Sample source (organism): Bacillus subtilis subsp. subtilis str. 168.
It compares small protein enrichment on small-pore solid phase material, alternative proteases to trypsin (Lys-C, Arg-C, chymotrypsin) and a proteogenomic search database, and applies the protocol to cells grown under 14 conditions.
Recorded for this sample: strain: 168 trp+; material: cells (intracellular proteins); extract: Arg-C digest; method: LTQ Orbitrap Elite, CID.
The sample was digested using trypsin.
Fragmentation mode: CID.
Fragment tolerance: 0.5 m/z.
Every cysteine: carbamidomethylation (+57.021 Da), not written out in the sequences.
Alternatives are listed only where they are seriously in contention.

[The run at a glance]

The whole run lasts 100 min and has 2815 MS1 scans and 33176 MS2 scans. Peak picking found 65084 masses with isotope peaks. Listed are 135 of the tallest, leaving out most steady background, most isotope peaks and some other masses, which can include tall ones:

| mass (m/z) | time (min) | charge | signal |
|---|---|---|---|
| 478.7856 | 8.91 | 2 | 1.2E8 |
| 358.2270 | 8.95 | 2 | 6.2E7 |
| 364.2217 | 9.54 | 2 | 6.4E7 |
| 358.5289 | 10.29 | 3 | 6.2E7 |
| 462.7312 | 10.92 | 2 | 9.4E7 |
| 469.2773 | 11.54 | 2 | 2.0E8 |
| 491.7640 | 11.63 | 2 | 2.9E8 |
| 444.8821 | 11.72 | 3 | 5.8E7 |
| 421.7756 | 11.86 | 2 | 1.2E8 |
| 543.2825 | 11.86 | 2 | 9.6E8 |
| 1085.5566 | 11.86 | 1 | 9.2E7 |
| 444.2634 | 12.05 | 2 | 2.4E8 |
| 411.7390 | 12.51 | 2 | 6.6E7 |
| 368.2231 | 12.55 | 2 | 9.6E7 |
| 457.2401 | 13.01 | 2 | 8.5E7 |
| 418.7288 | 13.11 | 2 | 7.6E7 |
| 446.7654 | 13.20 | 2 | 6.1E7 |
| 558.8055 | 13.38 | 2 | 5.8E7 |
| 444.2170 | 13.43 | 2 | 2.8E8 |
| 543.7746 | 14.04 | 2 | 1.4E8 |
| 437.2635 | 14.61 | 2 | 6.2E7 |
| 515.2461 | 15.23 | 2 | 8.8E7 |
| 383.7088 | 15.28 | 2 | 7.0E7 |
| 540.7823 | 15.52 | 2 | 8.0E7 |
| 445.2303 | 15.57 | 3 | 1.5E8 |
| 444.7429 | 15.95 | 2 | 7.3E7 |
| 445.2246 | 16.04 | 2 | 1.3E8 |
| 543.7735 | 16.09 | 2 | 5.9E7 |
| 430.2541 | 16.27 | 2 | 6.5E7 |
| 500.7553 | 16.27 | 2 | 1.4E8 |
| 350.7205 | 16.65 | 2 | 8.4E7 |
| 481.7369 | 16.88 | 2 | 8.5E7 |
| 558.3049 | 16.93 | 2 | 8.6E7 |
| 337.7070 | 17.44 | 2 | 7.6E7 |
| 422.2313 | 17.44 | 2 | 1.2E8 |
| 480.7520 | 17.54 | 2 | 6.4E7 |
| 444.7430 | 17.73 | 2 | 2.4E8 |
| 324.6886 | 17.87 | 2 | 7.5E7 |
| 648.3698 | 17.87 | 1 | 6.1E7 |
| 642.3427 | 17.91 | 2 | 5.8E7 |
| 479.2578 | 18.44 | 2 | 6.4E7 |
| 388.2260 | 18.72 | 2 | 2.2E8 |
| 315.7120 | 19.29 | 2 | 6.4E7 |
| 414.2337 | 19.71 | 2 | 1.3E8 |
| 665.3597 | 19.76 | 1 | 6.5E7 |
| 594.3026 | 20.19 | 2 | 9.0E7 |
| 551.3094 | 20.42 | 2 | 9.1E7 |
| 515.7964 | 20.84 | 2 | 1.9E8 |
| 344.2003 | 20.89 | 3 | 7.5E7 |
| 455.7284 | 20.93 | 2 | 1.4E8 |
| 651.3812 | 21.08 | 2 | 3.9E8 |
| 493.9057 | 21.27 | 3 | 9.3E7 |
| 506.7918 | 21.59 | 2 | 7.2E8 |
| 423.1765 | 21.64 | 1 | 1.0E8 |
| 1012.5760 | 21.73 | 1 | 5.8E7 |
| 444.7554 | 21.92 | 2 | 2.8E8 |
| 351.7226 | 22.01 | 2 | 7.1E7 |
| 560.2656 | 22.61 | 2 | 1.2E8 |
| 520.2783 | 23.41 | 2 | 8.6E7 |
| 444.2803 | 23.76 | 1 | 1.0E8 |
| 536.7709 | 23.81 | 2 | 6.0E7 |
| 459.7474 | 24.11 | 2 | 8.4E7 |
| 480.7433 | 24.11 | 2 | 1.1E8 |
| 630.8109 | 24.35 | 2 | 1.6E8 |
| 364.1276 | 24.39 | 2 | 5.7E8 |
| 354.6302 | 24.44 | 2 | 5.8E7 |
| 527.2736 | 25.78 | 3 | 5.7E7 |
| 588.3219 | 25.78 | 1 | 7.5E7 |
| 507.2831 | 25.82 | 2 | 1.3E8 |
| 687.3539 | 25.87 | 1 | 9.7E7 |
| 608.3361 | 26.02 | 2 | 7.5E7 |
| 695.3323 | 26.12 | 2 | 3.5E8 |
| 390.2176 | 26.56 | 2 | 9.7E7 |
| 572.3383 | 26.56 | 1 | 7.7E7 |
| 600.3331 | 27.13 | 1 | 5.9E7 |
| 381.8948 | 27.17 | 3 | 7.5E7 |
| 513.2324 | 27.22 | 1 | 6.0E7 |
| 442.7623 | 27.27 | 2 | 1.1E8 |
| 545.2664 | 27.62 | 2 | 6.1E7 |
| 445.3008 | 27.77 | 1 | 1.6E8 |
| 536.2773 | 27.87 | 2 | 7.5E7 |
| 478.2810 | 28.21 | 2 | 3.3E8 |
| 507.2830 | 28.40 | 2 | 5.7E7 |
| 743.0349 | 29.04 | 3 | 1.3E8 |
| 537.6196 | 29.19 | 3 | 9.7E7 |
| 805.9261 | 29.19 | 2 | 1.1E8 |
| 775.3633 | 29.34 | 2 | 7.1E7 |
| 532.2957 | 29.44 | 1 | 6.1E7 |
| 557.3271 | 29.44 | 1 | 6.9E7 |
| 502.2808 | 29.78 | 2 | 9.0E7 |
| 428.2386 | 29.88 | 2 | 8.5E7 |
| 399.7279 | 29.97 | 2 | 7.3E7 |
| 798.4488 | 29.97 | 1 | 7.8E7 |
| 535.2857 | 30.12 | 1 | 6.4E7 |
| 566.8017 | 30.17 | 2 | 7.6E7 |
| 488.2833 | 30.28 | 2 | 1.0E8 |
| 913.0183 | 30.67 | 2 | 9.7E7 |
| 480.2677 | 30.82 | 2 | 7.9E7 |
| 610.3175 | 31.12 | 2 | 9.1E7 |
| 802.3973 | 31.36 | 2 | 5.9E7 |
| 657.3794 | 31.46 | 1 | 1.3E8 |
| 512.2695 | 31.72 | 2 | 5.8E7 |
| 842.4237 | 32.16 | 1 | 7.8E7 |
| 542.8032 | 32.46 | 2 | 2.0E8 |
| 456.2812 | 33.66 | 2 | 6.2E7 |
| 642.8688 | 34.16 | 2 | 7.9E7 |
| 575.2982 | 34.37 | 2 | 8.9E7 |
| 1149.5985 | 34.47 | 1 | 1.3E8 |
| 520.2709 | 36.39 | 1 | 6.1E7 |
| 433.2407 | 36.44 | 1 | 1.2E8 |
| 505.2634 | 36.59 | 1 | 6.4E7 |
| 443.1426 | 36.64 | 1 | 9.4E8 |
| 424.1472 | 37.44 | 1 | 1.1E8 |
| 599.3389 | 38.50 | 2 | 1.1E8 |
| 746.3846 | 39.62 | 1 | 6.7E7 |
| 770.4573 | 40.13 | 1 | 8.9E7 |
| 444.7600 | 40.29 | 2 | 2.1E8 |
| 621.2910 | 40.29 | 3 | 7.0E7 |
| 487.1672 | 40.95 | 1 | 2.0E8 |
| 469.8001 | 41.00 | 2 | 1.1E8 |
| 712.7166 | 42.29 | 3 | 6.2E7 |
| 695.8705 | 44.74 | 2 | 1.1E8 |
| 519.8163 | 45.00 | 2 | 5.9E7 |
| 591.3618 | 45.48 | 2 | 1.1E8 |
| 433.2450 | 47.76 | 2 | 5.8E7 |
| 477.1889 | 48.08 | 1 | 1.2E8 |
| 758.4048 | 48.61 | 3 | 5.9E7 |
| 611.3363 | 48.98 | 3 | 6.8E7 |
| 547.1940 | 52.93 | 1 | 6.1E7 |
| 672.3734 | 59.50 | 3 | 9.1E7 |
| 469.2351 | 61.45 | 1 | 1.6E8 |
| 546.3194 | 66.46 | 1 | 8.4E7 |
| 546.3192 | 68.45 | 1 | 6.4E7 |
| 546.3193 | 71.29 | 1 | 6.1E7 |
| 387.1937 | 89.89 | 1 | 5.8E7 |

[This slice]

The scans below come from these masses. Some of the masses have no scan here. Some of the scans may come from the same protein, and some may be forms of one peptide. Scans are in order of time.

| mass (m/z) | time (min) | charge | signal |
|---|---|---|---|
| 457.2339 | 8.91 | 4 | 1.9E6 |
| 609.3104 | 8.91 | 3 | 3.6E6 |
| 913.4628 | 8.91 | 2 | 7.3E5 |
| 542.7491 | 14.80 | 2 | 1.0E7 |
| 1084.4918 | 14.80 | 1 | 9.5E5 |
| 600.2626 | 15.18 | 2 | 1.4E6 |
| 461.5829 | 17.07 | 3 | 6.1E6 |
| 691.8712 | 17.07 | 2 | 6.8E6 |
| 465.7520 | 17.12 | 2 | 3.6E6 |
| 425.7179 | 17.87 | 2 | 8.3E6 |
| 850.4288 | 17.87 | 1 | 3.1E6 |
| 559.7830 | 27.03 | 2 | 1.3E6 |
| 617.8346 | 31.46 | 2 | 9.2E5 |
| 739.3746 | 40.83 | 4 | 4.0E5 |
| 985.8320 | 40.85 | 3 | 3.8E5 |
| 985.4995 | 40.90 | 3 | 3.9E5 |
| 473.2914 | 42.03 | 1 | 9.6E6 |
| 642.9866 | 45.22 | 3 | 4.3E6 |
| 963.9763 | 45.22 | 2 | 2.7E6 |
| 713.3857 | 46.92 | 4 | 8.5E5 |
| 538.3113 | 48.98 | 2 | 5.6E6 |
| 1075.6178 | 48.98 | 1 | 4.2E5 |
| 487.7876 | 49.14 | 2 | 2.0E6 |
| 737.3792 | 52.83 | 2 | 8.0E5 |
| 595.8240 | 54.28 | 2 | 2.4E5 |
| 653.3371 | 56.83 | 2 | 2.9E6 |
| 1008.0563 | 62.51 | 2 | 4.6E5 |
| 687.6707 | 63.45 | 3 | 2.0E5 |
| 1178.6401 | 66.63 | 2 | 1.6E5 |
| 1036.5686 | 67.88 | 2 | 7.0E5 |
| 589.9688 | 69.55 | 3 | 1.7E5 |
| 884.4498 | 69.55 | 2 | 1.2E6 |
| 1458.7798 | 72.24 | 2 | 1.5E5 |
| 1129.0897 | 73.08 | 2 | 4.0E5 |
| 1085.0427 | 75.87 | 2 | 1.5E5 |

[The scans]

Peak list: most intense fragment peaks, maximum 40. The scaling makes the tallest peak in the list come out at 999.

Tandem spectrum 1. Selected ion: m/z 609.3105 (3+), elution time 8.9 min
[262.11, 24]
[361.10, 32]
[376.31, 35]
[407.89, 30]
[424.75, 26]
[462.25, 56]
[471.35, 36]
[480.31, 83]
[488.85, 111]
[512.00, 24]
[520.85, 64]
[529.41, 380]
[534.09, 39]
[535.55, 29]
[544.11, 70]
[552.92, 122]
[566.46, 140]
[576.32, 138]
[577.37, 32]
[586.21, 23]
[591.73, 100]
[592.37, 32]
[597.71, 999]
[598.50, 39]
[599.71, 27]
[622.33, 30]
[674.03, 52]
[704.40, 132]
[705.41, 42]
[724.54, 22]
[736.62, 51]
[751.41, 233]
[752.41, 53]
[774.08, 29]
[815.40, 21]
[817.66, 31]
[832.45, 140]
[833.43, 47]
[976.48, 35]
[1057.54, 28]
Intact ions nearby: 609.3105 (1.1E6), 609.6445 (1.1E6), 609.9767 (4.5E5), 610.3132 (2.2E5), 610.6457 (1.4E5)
Sequences that fit:
1. EPKREEPQQQNTVSR 0.99
Matched peaks: 262.11 is y2, 361.10 is y3, 462.25 is y4, 488.85 is b8-H2O(2+), 529.41 is y9(2+), 552.92 is b9-H2O(2+), 566.46 is y14(3+), 576.32 is y5, 577.37 is y5 isotope, 622.33 is b5-H2O, 704.40 is y6, 705.41 is y6 isotope, 736.62 is y12(2+), 751.41 is b6-H2O, 832.45 is y7, 833.43 is y7 isotope, 976.48 is b8-H2O, 1057.54 is y9

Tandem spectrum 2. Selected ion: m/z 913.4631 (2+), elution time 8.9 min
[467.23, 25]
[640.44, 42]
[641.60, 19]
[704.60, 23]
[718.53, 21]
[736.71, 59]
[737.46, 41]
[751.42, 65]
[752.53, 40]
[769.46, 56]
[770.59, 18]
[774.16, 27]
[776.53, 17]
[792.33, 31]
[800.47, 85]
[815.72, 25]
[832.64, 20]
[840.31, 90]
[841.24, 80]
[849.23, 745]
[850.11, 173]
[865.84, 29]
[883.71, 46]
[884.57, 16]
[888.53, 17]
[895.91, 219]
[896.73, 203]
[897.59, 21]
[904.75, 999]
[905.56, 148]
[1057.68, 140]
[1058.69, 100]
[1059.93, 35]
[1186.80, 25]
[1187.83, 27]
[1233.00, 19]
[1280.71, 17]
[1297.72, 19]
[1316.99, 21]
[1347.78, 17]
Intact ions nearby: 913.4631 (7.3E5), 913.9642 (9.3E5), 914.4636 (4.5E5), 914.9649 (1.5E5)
The same neutral mass as scan 1, at another charge and at about the same time. The peaks in common include scan 1's y6, y9 and y12(2+).
Sequences that fit:
1. EPKREEPQQQNTVSR 0.99
Matched peaks: 640.44 is b5, 641.60 is b5 isotope, 704.60 is y6, 736.71 is y12(2+), 751.42 is b6-H2O, 769.46 is b6, 770.59 is b6 isotope, 800.47 is y13(2+), 840.31 is y14-H2O(2+), 849.23 is y14(2+), 904.75 is parent-H2O(2+), 1057.68 is y9, 1058.69 is y9 isotope, 1186.80 is y10, 1297.72 is y11-H2O

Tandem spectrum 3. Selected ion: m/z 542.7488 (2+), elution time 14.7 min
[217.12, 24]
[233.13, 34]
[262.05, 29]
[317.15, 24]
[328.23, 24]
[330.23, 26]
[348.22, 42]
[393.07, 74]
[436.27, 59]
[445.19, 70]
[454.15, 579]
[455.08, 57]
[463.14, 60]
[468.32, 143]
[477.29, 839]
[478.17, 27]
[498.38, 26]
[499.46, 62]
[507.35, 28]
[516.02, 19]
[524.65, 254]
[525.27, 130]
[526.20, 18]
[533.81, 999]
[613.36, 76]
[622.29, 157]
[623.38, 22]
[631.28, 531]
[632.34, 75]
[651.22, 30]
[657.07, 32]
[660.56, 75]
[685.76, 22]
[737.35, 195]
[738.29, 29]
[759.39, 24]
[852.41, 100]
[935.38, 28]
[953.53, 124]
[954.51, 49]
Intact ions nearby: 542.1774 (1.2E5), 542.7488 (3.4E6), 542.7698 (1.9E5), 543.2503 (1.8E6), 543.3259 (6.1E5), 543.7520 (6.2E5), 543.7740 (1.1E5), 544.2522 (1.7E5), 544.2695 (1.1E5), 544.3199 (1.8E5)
Sequences that fit:
1. HTSQPADDTL 0.99
Matched peaks: 233.13 is y2, 330.23 is y3-H2O, 348.22 is y3, 436.27 is b4-H2O, 445.19 is y4-H2O, 454.15 is b4, 455.08 is b4 isotope, 463.14 is y4, 468.32 is b9-H2O(2+), 477.29 is b9(2+), 533.81 is parent-H2O(2+), 613.36 is y6-H2O, 622.29 is b6, 623.38 is b6 isotope, 631.28 is y6, 632.34 is y6 isotope, 737.35 is b7, 738.29 is b7 isotope, 759.39 is y7, 852.41 is b8, 935.38 is b9-H2O, 953.53 is b9, 954.51 is b9 isotope

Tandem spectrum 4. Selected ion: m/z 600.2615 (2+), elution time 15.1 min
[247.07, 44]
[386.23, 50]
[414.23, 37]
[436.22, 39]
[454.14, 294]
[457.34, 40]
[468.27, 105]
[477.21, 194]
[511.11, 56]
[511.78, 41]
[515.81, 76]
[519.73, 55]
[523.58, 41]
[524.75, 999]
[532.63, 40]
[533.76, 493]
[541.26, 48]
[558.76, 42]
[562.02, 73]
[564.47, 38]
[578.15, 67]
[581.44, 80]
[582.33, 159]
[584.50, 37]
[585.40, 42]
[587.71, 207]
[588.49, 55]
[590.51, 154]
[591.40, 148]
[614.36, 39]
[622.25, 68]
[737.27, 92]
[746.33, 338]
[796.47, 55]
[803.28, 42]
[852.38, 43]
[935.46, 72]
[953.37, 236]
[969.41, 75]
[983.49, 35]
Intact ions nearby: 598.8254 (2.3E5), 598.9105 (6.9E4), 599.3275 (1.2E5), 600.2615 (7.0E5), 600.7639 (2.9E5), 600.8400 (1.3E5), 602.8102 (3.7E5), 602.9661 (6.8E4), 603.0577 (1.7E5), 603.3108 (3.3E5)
Compared with scan 3, this peptide measures about 115.03 Da heavier. The peaks in common include scan 3's b4, b6, b7, b8, b9 and b9(2+). Moved by the same mass: that scan's y4 to 578.15 (y5 here), y6 to 746.33 (y7 here).
Sequences that fit:
1. HTSQPADDTLD 0.99
Matched peaks: 247.07 is y2, 436.22 is b4-H2O, 454.14 is b4, 468.27 is b9-H2O(2+), 477.21 is b9(2+), 524.75 is b10-H2O(2+), 533.76 is b10(2+), 578.15 is y5, 622.25 is b6, 737.27 is b7, 746.33 is y7, 852.38 is b8, 935.46 is b9-H2O, 953.37 is b9

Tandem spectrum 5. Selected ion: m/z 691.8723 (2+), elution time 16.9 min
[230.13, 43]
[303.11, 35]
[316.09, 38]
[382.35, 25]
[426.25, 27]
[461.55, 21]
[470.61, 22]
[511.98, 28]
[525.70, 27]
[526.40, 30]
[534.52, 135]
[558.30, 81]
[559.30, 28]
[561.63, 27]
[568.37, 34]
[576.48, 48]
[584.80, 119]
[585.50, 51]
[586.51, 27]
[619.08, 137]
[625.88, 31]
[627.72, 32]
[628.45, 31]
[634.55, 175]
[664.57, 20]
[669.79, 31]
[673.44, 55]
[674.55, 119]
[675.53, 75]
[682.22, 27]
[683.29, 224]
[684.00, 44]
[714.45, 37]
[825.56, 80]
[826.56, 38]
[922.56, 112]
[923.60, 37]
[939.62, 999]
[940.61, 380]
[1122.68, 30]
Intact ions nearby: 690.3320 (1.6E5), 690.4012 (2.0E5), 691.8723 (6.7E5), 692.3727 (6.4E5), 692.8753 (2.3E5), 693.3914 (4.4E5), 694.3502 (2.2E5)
Sequences that fit:
1. DVTKPQRPSLNQ 0.99
Matched peaks: 316.09 is b3, 426.25 is b4-H2O, 534.52 is y9(2+), 558.30 is y5, 559.30 is y5 isotope, 584.80 is y10(2+), 619.08 is b11(2+), 634.55 is y11(2+), 714.45 is y6, 922.56 is b8, 923.60 is b8 isotope, 939.62 is y8, 940.61 is y8 isotope, 1122.68 is b10

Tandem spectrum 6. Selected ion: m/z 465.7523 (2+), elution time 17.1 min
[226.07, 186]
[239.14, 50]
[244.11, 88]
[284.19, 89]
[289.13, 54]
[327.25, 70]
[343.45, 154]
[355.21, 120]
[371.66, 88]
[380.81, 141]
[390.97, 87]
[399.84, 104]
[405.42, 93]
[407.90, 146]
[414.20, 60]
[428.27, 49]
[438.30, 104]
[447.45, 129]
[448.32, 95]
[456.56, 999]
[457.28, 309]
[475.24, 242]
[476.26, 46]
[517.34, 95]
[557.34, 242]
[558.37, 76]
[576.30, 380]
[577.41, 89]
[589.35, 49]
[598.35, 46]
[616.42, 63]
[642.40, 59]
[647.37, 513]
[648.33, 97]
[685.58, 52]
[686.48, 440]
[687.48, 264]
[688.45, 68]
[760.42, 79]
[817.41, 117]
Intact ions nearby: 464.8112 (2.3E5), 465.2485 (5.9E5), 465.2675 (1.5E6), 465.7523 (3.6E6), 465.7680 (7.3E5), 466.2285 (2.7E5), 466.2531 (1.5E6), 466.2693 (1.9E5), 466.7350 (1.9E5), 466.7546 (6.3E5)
Sequences that fit:
1. IGIATGENR 0.99
Matched peaks: 284.19 is b3, 289.13 is y2, 327.25 is a4, 355.21 is b4, 380.81 is y7(2+), 428.27 is a5, 438.30 is b5-H2O, 456.56 is parent-H2O(2+), 475.24 is y4, 476.26 is y4 isotope, 576.30 is y5, 577.41 is y5 isotope, 642.40 is b7, 647.37 is y6, 648.33 is y6 isotope, 760.42 is y7, 817.41 is y8

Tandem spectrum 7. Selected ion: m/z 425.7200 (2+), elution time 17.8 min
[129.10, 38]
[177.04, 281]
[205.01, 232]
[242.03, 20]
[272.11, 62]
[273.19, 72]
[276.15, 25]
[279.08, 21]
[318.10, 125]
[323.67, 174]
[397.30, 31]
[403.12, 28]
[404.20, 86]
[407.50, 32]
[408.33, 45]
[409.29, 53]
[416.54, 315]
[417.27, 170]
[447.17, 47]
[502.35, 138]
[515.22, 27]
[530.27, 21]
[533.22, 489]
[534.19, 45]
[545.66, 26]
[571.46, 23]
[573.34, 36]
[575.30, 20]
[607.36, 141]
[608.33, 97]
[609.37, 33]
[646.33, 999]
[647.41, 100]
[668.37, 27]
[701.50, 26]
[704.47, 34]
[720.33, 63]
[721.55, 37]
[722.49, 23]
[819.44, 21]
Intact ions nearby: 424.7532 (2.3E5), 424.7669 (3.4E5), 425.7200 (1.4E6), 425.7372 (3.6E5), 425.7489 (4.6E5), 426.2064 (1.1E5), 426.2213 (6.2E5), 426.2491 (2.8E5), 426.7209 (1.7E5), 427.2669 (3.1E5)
Sequences that fit:
1. GFIEQEK 0.99
Matched peaks: 129.10 is y1-H2O, 177.04 is a2, 205.01 is b2, 276.15 is y2, 318.10 is b3, 323.67 is y5(2+), 397.30 is y6(2+), 404.20 is y3, 416.54 is parent-H2O(2+), 447.17 is b4, 515.22 is y4-H2O, 533.22 is y4, 534.19 is y4 isotope, 575.30 is b5, 646.33 is y5, 647.41 is y5 isotope

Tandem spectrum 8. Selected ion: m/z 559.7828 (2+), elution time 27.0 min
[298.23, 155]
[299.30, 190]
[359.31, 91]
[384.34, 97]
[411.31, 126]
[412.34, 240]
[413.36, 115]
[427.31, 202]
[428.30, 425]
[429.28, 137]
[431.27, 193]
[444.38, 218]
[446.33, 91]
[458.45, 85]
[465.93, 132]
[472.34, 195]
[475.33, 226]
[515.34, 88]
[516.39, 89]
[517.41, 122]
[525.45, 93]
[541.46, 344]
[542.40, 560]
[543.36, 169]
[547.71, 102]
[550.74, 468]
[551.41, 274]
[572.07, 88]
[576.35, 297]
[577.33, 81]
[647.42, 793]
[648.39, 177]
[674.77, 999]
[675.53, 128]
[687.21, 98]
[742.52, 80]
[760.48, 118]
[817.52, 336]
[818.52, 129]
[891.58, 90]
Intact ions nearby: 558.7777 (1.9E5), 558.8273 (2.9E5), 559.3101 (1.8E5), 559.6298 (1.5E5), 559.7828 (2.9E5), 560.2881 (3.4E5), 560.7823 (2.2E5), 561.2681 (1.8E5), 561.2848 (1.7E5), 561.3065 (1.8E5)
Against scan 6, the neutral mass is about 188.06 Da heavier. The peaks in common include that scan's y4, y5, y6, y7 and y8. Shifted by that mass: scan 6's b3 to 472.34 (b5 here).
Sequences that fit:
1. MGIGIATGENR 0.99
Matched peaks: 359.31 is b4, 444.38 is a5, 465.93 is y9(2+), 472.34 is b5, 475.33 is y4, 515.34 is a6, 525.45 is b6-H2O, 550.74 is parent-H2O(2+), 576.35 is y5, 577.33 is y5 isotope, 647.42 is y6, 648.39 is y6 isotope, 760.48 is y7, 817.52 is y8, 818.52 is y8 isotope

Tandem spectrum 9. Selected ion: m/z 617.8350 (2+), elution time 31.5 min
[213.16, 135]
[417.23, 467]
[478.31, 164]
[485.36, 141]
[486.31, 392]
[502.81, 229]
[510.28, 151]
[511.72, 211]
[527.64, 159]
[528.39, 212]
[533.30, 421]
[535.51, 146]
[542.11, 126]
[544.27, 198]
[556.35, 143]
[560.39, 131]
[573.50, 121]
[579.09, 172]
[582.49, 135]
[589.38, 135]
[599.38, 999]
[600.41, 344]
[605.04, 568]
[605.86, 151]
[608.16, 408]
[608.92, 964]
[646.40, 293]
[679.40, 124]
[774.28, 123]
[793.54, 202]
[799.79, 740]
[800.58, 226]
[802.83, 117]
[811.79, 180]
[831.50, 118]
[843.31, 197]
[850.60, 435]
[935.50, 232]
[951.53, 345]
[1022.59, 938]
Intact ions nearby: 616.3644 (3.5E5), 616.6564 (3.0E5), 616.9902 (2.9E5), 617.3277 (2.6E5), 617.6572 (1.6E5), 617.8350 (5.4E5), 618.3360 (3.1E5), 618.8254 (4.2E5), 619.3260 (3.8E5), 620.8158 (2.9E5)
Relative to scan 7, the neutral mass is about 384.23 Da heavier. Shared peaks include that scan's y4 and y5. Moved by the same mass: that scan's b2 to 589.38 (b6 here), b4 to 831.50 (b8 here).
Sequences that fit:
1. VIATGFIEQEK 0.99
Matched peaks: 213.16 is b2, 511.72 is y9(2+), 533.30 is y4, 589.38 is b6, 608.92 is parent-H2O(2+), 646.40 is y5, 793.54 is y6, 831.50 is b8, 850.60 is y7, 951.53 is y8, 1022.59 is y9

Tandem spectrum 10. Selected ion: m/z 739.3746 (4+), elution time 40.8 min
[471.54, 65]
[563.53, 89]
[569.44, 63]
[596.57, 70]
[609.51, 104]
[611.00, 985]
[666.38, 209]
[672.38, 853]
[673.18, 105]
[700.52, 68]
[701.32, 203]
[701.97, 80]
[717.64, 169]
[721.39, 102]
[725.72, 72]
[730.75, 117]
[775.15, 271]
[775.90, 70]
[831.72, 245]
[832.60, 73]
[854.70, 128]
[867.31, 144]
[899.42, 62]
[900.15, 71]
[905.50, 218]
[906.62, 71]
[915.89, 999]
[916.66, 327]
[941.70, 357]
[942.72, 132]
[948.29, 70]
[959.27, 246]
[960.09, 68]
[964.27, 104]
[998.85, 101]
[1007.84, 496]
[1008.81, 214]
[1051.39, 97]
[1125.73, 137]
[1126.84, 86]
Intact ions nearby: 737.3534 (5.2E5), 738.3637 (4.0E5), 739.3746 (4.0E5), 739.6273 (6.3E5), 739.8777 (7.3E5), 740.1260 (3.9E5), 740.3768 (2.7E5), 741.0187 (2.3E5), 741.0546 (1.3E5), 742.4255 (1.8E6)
Sequences that fit:
1. LQKLLEESPSPALDSEIREQMGDAAVK 0.90
Matched peaks: 471.54 is b8(2+), 563.53 is b10(2+), 596.57 is b5, 609.51 is y11(2+), 611.00 is y17(3+), 672.38 is y19(3+), 701.32 is y20(3+), 717.64 is y13(2+), 725.72 is b6, 775.15 is y14(2+), 831.72 is y15(2+), 854.70 is b7, 867.31 is y16(2+), 905.50 is y25(3+), 915.89 is y17(2+), 941.70 is b8, 942.72 is b8 isotope, 959.27 is y18(2+), 998.85 is y19-H2O(2+), 1007.84 is y19(2+), 1051.39 is y20(2+), 1125.73 is b10, 1126.84 is b10 isotope

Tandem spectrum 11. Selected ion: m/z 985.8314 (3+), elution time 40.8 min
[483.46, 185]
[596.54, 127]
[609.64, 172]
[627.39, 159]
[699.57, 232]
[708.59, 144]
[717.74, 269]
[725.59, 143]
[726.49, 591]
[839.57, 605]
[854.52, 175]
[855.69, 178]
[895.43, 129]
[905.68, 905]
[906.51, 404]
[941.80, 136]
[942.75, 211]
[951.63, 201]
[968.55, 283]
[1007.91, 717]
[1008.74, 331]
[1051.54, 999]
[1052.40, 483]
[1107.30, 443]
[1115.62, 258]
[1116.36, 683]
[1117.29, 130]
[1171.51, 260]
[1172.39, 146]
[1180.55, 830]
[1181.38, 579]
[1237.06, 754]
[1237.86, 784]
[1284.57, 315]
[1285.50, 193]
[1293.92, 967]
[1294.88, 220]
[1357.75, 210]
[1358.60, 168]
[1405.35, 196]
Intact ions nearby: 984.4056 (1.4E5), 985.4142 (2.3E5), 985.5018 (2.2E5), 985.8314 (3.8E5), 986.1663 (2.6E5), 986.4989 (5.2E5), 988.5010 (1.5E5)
Relative to scan 10, the neutral mass is about 1.00 Da heavier. Shared peaks include scan 10's b5, b6, b7, y13(2+), y19(2+), y20(2+) and y25(3+).
Sequences that fit:
1. LQKLLEESPSPALDSEIREQ[+0.9840]MGDAAVK 0.70
Matched peaks: 483.46 is b4, 596.54 is b5, 717.74 is y13(2+), 725.59 is b6, 854.52 is b7, 905.68 is y25(3+), 1007.91 is y19(2+), 1051.54 is y20(2+), 1116.36 is y21(2+), 1171.51 is y22-H2O(2+), 1180.55 is y22(2+), 1237.06 is y23(2+), 1284.57 is b23(2+), 1293.92 is y24(2+), 1357.75 is y25(2+), 1405.35 is b26(2+)

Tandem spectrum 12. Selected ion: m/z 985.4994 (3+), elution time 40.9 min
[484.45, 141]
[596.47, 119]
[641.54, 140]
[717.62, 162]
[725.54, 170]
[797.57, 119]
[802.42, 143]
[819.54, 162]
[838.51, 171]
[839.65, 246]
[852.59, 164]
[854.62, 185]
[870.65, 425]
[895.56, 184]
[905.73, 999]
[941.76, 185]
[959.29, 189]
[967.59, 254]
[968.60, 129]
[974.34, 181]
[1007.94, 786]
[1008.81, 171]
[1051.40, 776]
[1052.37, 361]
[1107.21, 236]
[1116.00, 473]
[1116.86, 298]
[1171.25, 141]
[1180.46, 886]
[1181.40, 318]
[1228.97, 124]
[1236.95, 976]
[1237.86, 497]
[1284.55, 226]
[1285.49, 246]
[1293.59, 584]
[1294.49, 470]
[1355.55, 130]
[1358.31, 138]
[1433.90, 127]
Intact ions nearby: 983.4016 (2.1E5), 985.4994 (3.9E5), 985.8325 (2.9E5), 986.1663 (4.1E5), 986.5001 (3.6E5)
Same neutral mass as scan 10, in a different charge state and at about the same time. Shared peaks include that scan's b5, b6, b7, b8, y13(2+), y18(2+), y19(2+) and y20(2+).
Sequences that fit:
1. LQKLLEESPSPALDSEIREQMGDAAVK 0.90
Matched peaks: 596.47 is b5, 717.62 is y13(2+), 725.54 is b6, 802.42 is y8-NH3, 819.54 is y8, 854.62 is b7, 941.76 is b8, 959.29 is y18(2+), 1007.94 is y19(2+), 1051.40 is y20(2+), 1116.00 is y21(2+), 1171.25 is y22-H2O(2+), 1180.46 is y22(2+), 1236.95 is y23(2+), 1284.55 is b23(2+) or y24-H2O(2+), 1293.59 is y24(2+) or b12, 1355.55 is b25(2+), 1433.90 is y13

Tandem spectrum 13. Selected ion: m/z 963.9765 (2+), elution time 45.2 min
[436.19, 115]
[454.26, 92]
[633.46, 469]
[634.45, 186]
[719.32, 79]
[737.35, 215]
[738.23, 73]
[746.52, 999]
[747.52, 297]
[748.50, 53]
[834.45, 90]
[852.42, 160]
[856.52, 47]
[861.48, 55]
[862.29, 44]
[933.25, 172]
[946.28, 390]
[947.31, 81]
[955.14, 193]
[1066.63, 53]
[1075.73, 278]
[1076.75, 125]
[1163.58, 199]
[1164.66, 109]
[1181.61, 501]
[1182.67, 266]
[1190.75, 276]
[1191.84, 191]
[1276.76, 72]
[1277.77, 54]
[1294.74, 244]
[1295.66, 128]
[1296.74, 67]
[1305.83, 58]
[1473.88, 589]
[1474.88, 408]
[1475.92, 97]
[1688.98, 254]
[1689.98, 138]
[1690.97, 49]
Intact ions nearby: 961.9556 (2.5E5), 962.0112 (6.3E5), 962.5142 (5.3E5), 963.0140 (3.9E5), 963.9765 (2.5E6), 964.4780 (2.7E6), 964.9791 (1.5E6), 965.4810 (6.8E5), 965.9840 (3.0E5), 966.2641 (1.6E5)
Against scan 4, this peptide measures about 727.43 Da heavier. Recurring here: scan 4's b4, b7 and b8. Moved by the same mass: that scan's y5 to 1305.83 (y11 here), y7 to 1473.88 (y13 here).
Sequences that fit:
1. HTSQPADDTLDIPTFLR 0.99
Matched peaks: 436.19 is b4-H2O, 454.26 is b4, 633.46 is y5, 634.45 is y5 isotope, 719.32 is b7-H2O, 737.35 is b7, 738.23 is b7 isotope, 746.52 is y6, 747.52 is y6 isotope, 834.45 is b8-H2O, 852.42 is b8, 861.48 is y7, 955.14 is parent-H2O(2+), 1066.63 is b10, 1075.73 is y9, 1076.75 is y9 isotope, 1163.58 is b11-H2O, 1164.66 is b11-H2O isotope, 1181.61 is b11, 1182.67 is b11 isotope, 1190.75 is y10, 1191.84 is y10 isotope, 1276.76 is b12-H2O, 1294.74 is b12, 1295.66 is b12 isotope, 1305.83 is y11, 1473.88 is y13, 1474.88 is y13 isotope, 1688.98 is y15, 1689.98 is y15 isotope

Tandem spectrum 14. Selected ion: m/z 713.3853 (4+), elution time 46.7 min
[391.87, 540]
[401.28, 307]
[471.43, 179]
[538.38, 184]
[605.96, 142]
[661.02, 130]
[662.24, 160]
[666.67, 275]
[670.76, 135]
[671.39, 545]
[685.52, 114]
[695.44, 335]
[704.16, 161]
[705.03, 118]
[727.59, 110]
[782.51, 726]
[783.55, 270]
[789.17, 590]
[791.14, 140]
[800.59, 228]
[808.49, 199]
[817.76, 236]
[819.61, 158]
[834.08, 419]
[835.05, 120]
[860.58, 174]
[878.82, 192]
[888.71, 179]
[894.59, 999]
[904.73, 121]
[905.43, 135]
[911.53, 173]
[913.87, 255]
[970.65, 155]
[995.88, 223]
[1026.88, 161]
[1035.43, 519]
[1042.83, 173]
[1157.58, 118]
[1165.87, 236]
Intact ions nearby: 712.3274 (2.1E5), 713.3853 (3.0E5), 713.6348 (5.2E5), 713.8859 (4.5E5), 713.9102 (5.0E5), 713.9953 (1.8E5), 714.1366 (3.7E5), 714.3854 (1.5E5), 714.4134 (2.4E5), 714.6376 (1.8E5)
Sequences that fit:
1. AVTNTPIKFAGLGEKLDALEPFHPER 0.99
Matched peaks: 391.87 is y6(2+), 401.28 is y3, 538.38 is y4, 605.96 is y10(2+), 685.52 is y5, 782.51 is y6, 783.55 is y6 isotope, 789.17 is y21(3+), 791.14 is y13(2+), 808.49 is b8-NH3, 817.76 is b23(3+), 819.61 is y14(2+), 878.82 is b17(2+), 894.59 is y24(3+) or y7-NH3, 904.73 is y16(2+), 911.53 is y7, 970.65 is b19(2+), 1035.43 is b20(2+), 1157.58 is b22(2+)

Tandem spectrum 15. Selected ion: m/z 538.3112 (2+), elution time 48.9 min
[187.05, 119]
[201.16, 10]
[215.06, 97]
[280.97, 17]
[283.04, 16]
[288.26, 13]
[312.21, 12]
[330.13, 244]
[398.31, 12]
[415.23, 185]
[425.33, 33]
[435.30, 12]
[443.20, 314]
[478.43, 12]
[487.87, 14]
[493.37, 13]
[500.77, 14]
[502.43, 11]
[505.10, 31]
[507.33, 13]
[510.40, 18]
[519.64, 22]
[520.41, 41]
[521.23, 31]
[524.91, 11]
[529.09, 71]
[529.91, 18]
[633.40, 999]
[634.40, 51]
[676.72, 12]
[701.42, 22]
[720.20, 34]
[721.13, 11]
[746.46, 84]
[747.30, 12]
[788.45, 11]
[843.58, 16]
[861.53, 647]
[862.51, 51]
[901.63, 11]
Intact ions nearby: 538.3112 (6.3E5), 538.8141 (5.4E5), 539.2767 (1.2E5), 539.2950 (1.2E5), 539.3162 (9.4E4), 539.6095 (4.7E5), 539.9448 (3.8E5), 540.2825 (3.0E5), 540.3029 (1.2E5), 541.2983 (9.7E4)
Compared with scan 13, the neutral mass is about 851.33 Da lighter. Shared peaks include scan 13's y5, y6 and y7. Moved by the same mass: scan 13's b10 to 215.06 (b2 here), b11 to 330.13 (b3 here), b12 to 443.20 (b4 here).
Sequences that fit:
1. TLDIPTFLR 0.99
Matched peaks: 187.05 is a2, 215.06 is b2, 330.13 is b3, 415.23 is a4, 425.33 is b4-H2O, 435.30 is y3, 443.20 is b4, 633.40 is y5, 634.40 is y5 isotope, 746.46 is y6, 747.30 is y6 isotope, 788.45 is b7, 861.53 is y7, 862.51 is y7 isotope

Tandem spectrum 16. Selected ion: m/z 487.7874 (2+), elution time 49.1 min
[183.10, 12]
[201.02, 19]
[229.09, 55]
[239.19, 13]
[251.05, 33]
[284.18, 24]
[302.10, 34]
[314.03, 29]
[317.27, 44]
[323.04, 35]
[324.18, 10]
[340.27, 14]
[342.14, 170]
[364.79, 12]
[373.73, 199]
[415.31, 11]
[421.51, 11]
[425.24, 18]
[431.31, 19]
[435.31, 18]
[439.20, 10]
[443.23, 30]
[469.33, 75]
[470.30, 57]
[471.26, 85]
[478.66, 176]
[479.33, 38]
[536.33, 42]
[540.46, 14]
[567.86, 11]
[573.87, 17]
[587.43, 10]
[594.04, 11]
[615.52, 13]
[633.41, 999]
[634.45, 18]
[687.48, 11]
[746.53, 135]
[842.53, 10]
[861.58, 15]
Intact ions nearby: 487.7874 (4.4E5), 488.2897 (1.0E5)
Compared with scan 15, the neutral mass is about 101.05 Da lighter. The peaks in common include that scan's y3, y5 and y6. Moved by the same mass: that scan's b3 to 229.09 (b2 here), b4 to 342.14 (b3 here).
Sequences that fit:
1. LDIPTFLR 0.99
Matched peaks: 229.09 is b2, 317.27 is y5(2+), 342.14 is b3, 373.73 is y6(2+), 435.31 is y3, 478.66 is parent-H2O(2+), 536.33 is y4, 633.41 is y5, 634.45 is y5 isotope, 746.53 is y6

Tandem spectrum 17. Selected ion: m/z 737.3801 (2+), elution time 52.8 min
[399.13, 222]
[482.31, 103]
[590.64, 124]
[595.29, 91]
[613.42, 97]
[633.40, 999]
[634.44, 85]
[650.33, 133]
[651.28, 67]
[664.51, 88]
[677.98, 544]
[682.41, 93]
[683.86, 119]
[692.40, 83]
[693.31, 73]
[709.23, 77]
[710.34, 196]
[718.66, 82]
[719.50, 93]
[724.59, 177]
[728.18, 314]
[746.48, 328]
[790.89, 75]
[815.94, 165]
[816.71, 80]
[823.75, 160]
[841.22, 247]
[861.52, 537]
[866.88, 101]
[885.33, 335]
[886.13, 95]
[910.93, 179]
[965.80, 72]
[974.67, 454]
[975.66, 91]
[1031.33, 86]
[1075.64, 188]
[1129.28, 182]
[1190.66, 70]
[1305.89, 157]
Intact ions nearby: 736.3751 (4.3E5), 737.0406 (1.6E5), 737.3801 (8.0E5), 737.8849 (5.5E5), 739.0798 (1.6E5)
Relative to scan 15, this peptide measures about 398.14 Da heavier. The peaks in common include scan 15's y5, y6 and y7. Shifted by that mass: that scan's b2 to 613.42 (b6 here), b4 to 841.22 (b8 here).
Sequences that fit:
1. PADDTLDIPTFLR 0.99
Matched peaks: 399.13 is b4, 482.31 is b5-H2O, 595.29 is b6-H2O, 613.42 is b6, 633.40 is y5, 634.44 is y5 isotope, 710.34 is b7-H2O, 746.48 is y6, 841.22 is b8, 861.52 is y7, 974.67 is y8, 975.66 is y8 isotope, 1075.64 is y9, 1190.66 is y10, 1305.89 is y11

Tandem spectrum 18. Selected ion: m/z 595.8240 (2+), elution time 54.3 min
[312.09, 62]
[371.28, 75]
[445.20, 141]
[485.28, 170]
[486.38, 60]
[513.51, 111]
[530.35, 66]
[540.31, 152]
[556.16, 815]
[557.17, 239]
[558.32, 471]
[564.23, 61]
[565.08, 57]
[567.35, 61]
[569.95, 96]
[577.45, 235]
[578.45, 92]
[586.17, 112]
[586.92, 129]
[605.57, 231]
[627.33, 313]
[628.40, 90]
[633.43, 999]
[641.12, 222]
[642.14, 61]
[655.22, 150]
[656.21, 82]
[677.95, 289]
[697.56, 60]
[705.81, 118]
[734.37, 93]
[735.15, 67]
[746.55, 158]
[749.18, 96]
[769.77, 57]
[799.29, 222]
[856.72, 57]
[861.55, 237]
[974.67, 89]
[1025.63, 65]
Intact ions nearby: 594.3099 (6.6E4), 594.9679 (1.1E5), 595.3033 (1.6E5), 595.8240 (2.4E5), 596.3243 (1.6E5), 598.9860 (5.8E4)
Against scan 15, the neutral mass is about 115.03 Da heavier. The peaks in common include scan 15's y5, y6 and y7. Moved by the same mass: that scan's b3 to 445.20 (b4 here), b4 to 558.32 (b5 here).
Sequences that fit:
1. DTLDIPTFLR 0.99
Matched peaks: 312.09 is b3-H2O, 445.20 is b4, 530.35 is a5, 540.31 is b5-H2O, 558.32 is b5, 586.92 is parent-H2O(2+), 627.33 is a6, 633.43 is y5, 746.55 is y6, 861.55 is y7, 974.67 is y8

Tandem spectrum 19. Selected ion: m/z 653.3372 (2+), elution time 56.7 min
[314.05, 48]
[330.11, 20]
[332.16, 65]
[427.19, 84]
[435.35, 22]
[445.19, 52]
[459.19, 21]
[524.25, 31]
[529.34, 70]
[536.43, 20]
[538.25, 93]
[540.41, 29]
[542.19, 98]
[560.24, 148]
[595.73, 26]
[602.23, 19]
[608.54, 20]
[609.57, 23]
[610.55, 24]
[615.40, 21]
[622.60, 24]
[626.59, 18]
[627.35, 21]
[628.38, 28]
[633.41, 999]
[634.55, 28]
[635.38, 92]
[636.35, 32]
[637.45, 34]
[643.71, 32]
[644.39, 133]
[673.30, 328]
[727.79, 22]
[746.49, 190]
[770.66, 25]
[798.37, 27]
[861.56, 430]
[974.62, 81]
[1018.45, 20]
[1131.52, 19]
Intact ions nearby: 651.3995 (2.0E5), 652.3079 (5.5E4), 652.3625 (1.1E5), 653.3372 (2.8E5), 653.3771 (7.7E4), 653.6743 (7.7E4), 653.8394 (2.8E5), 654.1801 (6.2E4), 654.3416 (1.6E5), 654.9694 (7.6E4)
Against scan 18, the neutral mass is about 115.03 Da heavier. Shared peaks include that scan's y5, y6, y7 and y8. Moved by the same mass: scan 18's b4 to 560.24 (b5 here), b5 to 673.30 (b6 here).
Sequences that fit:
1. DDTLDIPTFLR 0.99
Matched peaks: 314.05 is b3-H2O, 332.16 is b3, 427.19 is b4-H2O, 435.35 is y3, 445.19 is b4, 529.34 is y9-H2O(2+), 536.43 is y4, 538.25 is y9(2+), 542.19 is b5-H2O, 560.24 is b5, 615.40 is y5-H2O, 633.41 is y5, 634.55 is y5 isotope, 644.39 is parent-H2O(2+), 673.30 is b6, 746.49 is y6, 861.56 is y7, 974.62 is y8, 1018.45 is b9, 1131.52 is b10

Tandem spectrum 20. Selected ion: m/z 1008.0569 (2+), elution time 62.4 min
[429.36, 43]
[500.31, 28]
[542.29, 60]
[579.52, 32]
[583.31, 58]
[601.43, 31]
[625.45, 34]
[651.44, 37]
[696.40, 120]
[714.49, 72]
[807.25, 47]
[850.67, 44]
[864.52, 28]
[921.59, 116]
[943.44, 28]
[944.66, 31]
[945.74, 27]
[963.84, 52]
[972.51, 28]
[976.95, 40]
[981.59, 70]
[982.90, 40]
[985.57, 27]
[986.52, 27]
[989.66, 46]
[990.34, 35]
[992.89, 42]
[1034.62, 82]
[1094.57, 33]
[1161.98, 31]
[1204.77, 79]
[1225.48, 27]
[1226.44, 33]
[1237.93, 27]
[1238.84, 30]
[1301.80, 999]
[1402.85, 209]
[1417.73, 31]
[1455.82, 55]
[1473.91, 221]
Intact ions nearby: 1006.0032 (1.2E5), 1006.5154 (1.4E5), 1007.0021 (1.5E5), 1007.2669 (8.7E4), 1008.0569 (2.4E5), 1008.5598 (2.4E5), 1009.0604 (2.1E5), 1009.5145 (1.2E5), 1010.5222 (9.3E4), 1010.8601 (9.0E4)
Sequences that fit:
1. ISDLIATPGLINLDFADVK 0.99
Matched peaks: 429.36 is b4, 542.29 is b5, 579.52 is y5, 651.44 is y12(2+), 696.40 is b7-H2O, 714.49 is b7, 921.59 is y8, 981.59 is b10, 1034.62 is y9, 1204.77 is y11, 1301.80 is y12, 1402.85 is y13, 1455.82 is y14-H2O, 1473.91 is y14

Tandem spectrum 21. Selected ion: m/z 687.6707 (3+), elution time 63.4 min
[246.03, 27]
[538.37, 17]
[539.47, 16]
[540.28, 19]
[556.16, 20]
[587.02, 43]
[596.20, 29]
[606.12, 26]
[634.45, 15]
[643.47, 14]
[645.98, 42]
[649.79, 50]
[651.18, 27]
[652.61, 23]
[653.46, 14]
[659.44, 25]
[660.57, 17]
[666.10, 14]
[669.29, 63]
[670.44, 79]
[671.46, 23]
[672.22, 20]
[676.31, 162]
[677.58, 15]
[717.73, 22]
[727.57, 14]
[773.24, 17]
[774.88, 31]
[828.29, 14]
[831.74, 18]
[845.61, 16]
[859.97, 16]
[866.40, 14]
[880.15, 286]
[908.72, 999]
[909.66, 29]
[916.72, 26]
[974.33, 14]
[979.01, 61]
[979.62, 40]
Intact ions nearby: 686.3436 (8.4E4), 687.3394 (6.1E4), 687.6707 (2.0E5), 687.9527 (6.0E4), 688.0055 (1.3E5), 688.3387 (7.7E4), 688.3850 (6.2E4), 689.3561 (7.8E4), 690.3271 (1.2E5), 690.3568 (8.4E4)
Sequences that fit:
1. NMGPLDELLQMMPGAGKMK 0.99
Matched peaks: 246.03 is b2, 596.20 is y11(2+), 606.12 is y17(3+), 649.79 is y18(3+), 670.44 is y7-H2O, 671.46 is y7-H2O isotope, 774.88 is y14(2+), 880.15 is y16(2+), 908.72 is y17(2+)

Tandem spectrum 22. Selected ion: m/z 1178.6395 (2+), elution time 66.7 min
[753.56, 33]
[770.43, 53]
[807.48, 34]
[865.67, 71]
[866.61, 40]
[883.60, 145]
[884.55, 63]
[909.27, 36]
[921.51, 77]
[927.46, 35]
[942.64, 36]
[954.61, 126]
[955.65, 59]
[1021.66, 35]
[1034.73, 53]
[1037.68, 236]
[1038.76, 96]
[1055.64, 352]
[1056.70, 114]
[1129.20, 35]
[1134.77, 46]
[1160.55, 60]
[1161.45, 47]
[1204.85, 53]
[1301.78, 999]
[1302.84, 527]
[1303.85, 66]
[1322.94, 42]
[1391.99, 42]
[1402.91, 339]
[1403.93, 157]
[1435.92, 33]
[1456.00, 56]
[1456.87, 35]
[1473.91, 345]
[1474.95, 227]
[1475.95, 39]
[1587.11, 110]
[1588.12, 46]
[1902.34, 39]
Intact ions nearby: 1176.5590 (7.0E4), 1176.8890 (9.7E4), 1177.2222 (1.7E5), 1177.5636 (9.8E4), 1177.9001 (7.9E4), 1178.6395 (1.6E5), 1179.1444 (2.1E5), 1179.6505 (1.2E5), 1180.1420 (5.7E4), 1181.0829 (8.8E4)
Compared with scan 20, the neutral mass is about 341.17 Da heavier. The peaks in common include that scan's y8, y9, y11, y12, y13 and y14. Shifted by that mass: that scan's b4 to 770.43 (b8 here), b5 to 883.60 (b9 here), b7 to 1055.64 (b11 here), b10 to 1322.94 (b14 here).
Sequences that fit:
1. GVQGISDLIATPGLINLDFADVK 0.90
Matched peaks: 753.56 is b8-NH3, 770.43 is b8, 807.48 is y7, 865.67 is b9-H2O, 883.60 is b9, 884.55 is b9 isotope, 921.51 is y8, 942.64 is y18-H2O(2+), 954.61 is b10, 955.65 is b10 isotope, 1034.73 is y9, 1037.68 is b11-H2O, 1038.76 is b11-H2O isotope, 1055.64 is b11, 1056.70 is b11 isotope, 1134.77 is b12-H2O, 1204.85 is y11, 1301.78 is y12, 1302.84 is y12 isotope, 1322.94 is b14, 1402.91 is y13, 1403.93 is y13 isotope, 1435.92 is b15, 1456.00 is y14-H2O, 1473.91 is y14, 1474.95 is y14 isotope, 1587.11 is y15, 1588.12 is y15 isotope

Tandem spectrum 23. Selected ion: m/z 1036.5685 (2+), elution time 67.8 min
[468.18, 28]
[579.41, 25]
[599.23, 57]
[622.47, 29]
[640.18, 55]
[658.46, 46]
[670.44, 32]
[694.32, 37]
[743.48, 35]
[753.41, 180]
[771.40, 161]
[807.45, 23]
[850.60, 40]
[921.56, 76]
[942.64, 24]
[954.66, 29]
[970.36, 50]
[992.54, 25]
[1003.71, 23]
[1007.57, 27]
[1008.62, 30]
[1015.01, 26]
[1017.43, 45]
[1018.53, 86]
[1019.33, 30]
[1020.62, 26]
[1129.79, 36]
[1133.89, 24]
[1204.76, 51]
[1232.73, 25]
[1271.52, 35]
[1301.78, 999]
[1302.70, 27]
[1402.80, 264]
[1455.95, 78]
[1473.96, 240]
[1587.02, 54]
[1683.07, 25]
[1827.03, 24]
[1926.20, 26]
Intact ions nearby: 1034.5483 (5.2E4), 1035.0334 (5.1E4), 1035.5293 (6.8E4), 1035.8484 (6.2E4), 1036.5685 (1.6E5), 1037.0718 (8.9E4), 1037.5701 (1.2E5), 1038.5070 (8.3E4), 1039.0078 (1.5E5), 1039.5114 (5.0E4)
Relative to scan 20, this peptide measures about 57.02 Da heavier. The peaks in common include scan 20's y5, y8, y11, y12, y13 and y14. Shifted by that mass: that scan's b5 to 599.23 (b6 here), b7 to 771.40 (b8 here).
Sequences that fit:
1. GISDLIATPGLINLDFADVK 0.99
Matched peaks: 468.18 is b5-H2O, 579.41 is y5, 599.23 is b6, 670.44 is b7, 694.32 is y6, 743.48 is a8, 753.41 is b8-H2O, 771.40 is b8, 807.45 is y7, 921.56 is y8, 942.64 is y18-H2O(2+), 1020.62 is b11-H2O, 1129.79 is y10-H2O, 1133.89 is b12-H2O, 1204.76 is y11, 1301.78 is y12, 1302.70 is y12 isotope, 1402.80 is y13, 1455.95 is y14-H2O, 1473.96 is y14, 1587.02 is y15, 1683.07 is y16-NH3, 1827.03 is b18, 1926.20 is b19

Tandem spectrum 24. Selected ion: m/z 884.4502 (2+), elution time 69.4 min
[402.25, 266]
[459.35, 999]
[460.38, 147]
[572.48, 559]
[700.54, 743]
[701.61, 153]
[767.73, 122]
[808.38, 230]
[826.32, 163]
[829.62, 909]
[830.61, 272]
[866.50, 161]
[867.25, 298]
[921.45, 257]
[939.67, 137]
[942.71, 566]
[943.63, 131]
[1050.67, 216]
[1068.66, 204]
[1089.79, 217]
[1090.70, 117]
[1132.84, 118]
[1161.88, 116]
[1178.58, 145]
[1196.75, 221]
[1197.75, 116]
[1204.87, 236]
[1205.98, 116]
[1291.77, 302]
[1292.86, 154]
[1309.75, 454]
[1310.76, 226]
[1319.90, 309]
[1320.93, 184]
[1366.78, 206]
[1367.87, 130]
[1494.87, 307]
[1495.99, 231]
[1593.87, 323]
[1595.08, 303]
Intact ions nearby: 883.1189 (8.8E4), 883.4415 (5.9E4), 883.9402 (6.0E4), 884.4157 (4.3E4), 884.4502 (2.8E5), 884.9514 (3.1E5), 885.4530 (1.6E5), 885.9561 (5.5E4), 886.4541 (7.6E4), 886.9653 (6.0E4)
Sequences that fit:
1. SFTLDDFLEQLGQVR 0.99
Matched peaks: 402.25 is y3, 459.35 is y4, 460.38 is y4 isotope, 572.48 is y5, 700.54 is y6, 701.61 is y6 isotope, 767.73 is y13(2+), 829.62 is y7, 830.61 is y7 isotope, 939.67 is b8, 942.71 is y8, 943.63 is y8 isotope, 1050.67 is b9-H2O, 1068.66 is b9, 1089.79 is y9, 1090.70 is y9 isotope, 1196.75 is b10, 1197.75 is b10 isotope, 1204.87 is y10, 1205.98 is y10 isotope, 1291.77 is b11-H2O, 1292.86 is b11-H2O isotope, 1309.75 is b11, 1310.76 is b11 isotope, 1319.90 is y11, 1320.93 is y11 isotope, 1366.78 is b12, 1367.87 is b12 isotope, 1494.87 is b13, 1495.99 is b13 isotope, 1593.87 is b14

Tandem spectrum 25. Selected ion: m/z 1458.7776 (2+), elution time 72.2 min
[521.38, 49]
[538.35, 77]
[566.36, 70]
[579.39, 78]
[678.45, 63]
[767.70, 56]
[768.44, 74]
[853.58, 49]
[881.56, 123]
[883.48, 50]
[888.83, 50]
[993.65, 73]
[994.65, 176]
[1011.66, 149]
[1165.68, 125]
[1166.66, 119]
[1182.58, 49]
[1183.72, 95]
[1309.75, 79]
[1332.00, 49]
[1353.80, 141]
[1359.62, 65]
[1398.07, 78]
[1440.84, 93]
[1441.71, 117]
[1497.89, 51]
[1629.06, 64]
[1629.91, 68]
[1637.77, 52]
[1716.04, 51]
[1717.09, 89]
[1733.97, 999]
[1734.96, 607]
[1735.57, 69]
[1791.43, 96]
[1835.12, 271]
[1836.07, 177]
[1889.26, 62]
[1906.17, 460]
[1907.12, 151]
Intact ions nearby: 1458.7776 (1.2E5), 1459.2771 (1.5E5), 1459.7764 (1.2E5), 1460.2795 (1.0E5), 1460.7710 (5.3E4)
Sequences that fit:
1. QGVQGISDLIATPGLINLDFADVKTIMS 0.90
Matched peaks: 566.36 is b6-NH3, 579.39 is y5, 678.45 is y6, 768.44 is b8-NH3, 881.56 is b9-NH3, 994.65 is b10-NH3 or y9-NH3, 1011.66 is y9 or b10, 1165.68 is b12-H2O, 1183.72 is b12, 1309.75 is a14, 1353.80 is y12, 1716.04 is y16-H2O, 1717.09 is y16-NH3, 1733.97 is y16, 1734.96 is y16 isotope, 1835.12 is y17, 1836.07 is y17 isotope, 1906.17 is y18, 1907.12 is y18 isotope

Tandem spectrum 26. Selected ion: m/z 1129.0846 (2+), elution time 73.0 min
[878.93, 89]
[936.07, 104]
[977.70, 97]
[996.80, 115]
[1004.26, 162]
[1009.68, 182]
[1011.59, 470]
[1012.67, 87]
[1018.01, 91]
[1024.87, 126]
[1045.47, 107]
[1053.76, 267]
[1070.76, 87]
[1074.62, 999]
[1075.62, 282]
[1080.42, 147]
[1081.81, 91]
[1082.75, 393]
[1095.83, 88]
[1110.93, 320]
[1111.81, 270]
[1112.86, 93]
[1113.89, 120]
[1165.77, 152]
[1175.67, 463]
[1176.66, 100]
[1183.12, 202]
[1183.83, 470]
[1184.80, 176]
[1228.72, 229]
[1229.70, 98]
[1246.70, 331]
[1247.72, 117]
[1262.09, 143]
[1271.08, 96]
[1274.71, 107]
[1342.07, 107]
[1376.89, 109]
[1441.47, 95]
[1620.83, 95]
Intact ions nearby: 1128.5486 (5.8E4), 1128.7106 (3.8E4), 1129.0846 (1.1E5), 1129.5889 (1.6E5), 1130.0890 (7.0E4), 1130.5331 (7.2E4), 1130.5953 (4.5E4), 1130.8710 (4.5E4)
Compared with scan 25, the neutral mass is about 659.39 Da lighter. The peaks in common include that scan's b12. Shifted by that mass: that scan's y16 to 1074.62 (y10 here), y17 to 1175.67 (y11 here), y18 to 1246.70 (y12 here).
Sequences that fit:
1. QGVQGISDLIATPGLINLDFAD 0.60
Matched peaks: 977.70 is y9, 1011.59 is b10, 1012.67 is b10 isotope, 1074.62 is y10, 1075.62 is y10 isotope, 1082.75 is b11, 1165.77 is b12-H2O, 1175.67 is y11, 1176.66 is y11 isotope, 1183.83 is b12, 1184.80 is b12 isotope, 1228.72 is y12-H2O, 1246.70 is y12, 1247.72 is y12 isotope

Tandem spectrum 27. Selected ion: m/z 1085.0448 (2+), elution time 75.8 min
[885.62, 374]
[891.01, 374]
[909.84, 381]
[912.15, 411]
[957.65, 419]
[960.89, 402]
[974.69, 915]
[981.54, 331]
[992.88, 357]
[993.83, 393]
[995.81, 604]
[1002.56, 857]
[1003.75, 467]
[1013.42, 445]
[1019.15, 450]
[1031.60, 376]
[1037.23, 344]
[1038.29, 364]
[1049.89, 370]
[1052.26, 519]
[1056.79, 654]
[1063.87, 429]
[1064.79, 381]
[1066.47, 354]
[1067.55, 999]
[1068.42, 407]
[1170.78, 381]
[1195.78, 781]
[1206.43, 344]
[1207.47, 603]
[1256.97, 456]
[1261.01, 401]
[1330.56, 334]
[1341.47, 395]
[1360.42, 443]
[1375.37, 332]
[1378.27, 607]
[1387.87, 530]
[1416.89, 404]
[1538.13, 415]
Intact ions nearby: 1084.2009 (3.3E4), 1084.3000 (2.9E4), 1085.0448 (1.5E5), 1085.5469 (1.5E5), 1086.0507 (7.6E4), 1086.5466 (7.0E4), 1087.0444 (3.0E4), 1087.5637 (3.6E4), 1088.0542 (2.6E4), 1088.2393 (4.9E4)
Sequences that fit: no peptide assigned

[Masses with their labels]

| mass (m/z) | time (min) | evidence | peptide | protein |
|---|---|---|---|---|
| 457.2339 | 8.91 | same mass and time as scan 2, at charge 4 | EPKREEPQQQNTVSR | ftsZ |
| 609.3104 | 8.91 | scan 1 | EPKREEPQQQNTVSR | ftsZ |
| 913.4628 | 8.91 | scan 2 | EPKREEPQQQNTVSR | ftsZ |
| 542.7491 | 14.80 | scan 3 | HTSQPADDTL | ftsZ |
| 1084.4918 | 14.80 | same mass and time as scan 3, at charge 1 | HTSQPADDTL | ftsZ |
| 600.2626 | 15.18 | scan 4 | HTSQPADDTLD | ftsZ |
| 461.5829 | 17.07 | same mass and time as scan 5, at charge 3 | DVTKPQRPSLNQ | ftsZ |
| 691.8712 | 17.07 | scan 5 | DVTKPQRPSLNQ | ftsZ |
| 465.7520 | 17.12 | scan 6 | IGIATGENR | ftsZ |
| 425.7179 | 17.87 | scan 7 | GFIEQEK | ftsZ |
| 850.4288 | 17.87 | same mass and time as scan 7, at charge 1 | GFIEQEK | ftsZ |
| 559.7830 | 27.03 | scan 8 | MGIGIATGENR | ftsZ |
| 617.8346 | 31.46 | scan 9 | VIATGFIEQEK | ftsZ |
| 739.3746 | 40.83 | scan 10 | LQKLLEESPSPALDSEIREQMGDAAVK | accC1 |
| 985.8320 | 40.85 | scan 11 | LQKLLEESPSPALDSEIREQ[+0.9840]MGDAAVK (uncertain) | accC1, if the peptide is right |
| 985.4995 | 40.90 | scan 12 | LQKLLEESPSPALDSEIREQMGDAAVK | accC1 |
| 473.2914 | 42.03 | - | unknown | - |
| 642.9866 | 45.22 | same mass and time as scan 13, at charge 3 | HTSQPADDTLDIPTFLR | ftsZ |
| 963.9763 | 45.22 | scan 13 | HTSQPADDTLDIPTFLR | ftsZ |
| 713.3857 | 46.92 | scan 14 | AVTNTPIKFAGLGEKLDALEPFHPER | ffh |
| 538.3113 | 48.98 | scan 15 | TLDIPTFLR | ftsZ |
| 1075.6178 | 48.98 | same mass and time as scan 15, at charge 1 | TLDIPTFLR | ftsZ |
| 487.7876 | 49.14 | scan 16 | LDIPTFLR | ftsZ |
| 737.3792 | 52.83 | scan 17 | PADDTLDIPTFLR | ftsZ |
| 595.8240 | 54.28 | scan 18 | DTLDIPTFLR | ftsZ |
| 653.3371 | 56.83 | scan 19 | DDTLDIPTFLR | ftsZ |
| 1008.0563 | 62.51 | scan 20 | ISDLIATPGLINLDFADVK | ftsZ |
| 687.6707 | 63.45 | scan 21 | NMGPLDELLQMMPGAGKMK | ffh |
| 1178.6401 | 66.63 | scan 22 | GVQGISDLIATPGLINLDFADVK | ftsZ |
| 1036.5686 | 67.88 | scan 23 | GISDLIATPGLINLDFADVK | ftsZ |
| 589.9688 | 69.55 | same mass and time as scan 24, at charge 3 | SFTLDDFLEQLGQVR | ffh |
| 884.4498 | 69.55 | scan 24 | SFTLDDFLEQLGQVR | ffh |
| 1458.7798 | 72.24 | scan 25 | QGVQGISDLIATPGLINLDFADVKTIMS | ftsZ |
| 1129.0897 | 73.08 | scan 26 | QGVQGISDLIATPGLINLDFAD (uncertain) | ftsZ, if the peptide is right |
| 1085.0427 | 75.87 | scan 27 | unknown | - |

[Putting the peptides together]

- Scans 1, 2, 3, 4, 5, 6, 7, 8, 9, 13, 15, 16, 17, 18, 19, 20, 22, 23 and 25: 18 peptides of Cell division protein FtsZ (ftsZ, P17865). These scans cover residues 192-219, 226-236, 310-332 and 345-376 of its 382 residues. Scan 26 may belong here too.
- Scans 14, 21 and 24: 3 peptides of Signal recognition particle protein (ffh, P37105). These scans cover residues 265-290 and 328-361 of its 446 residues.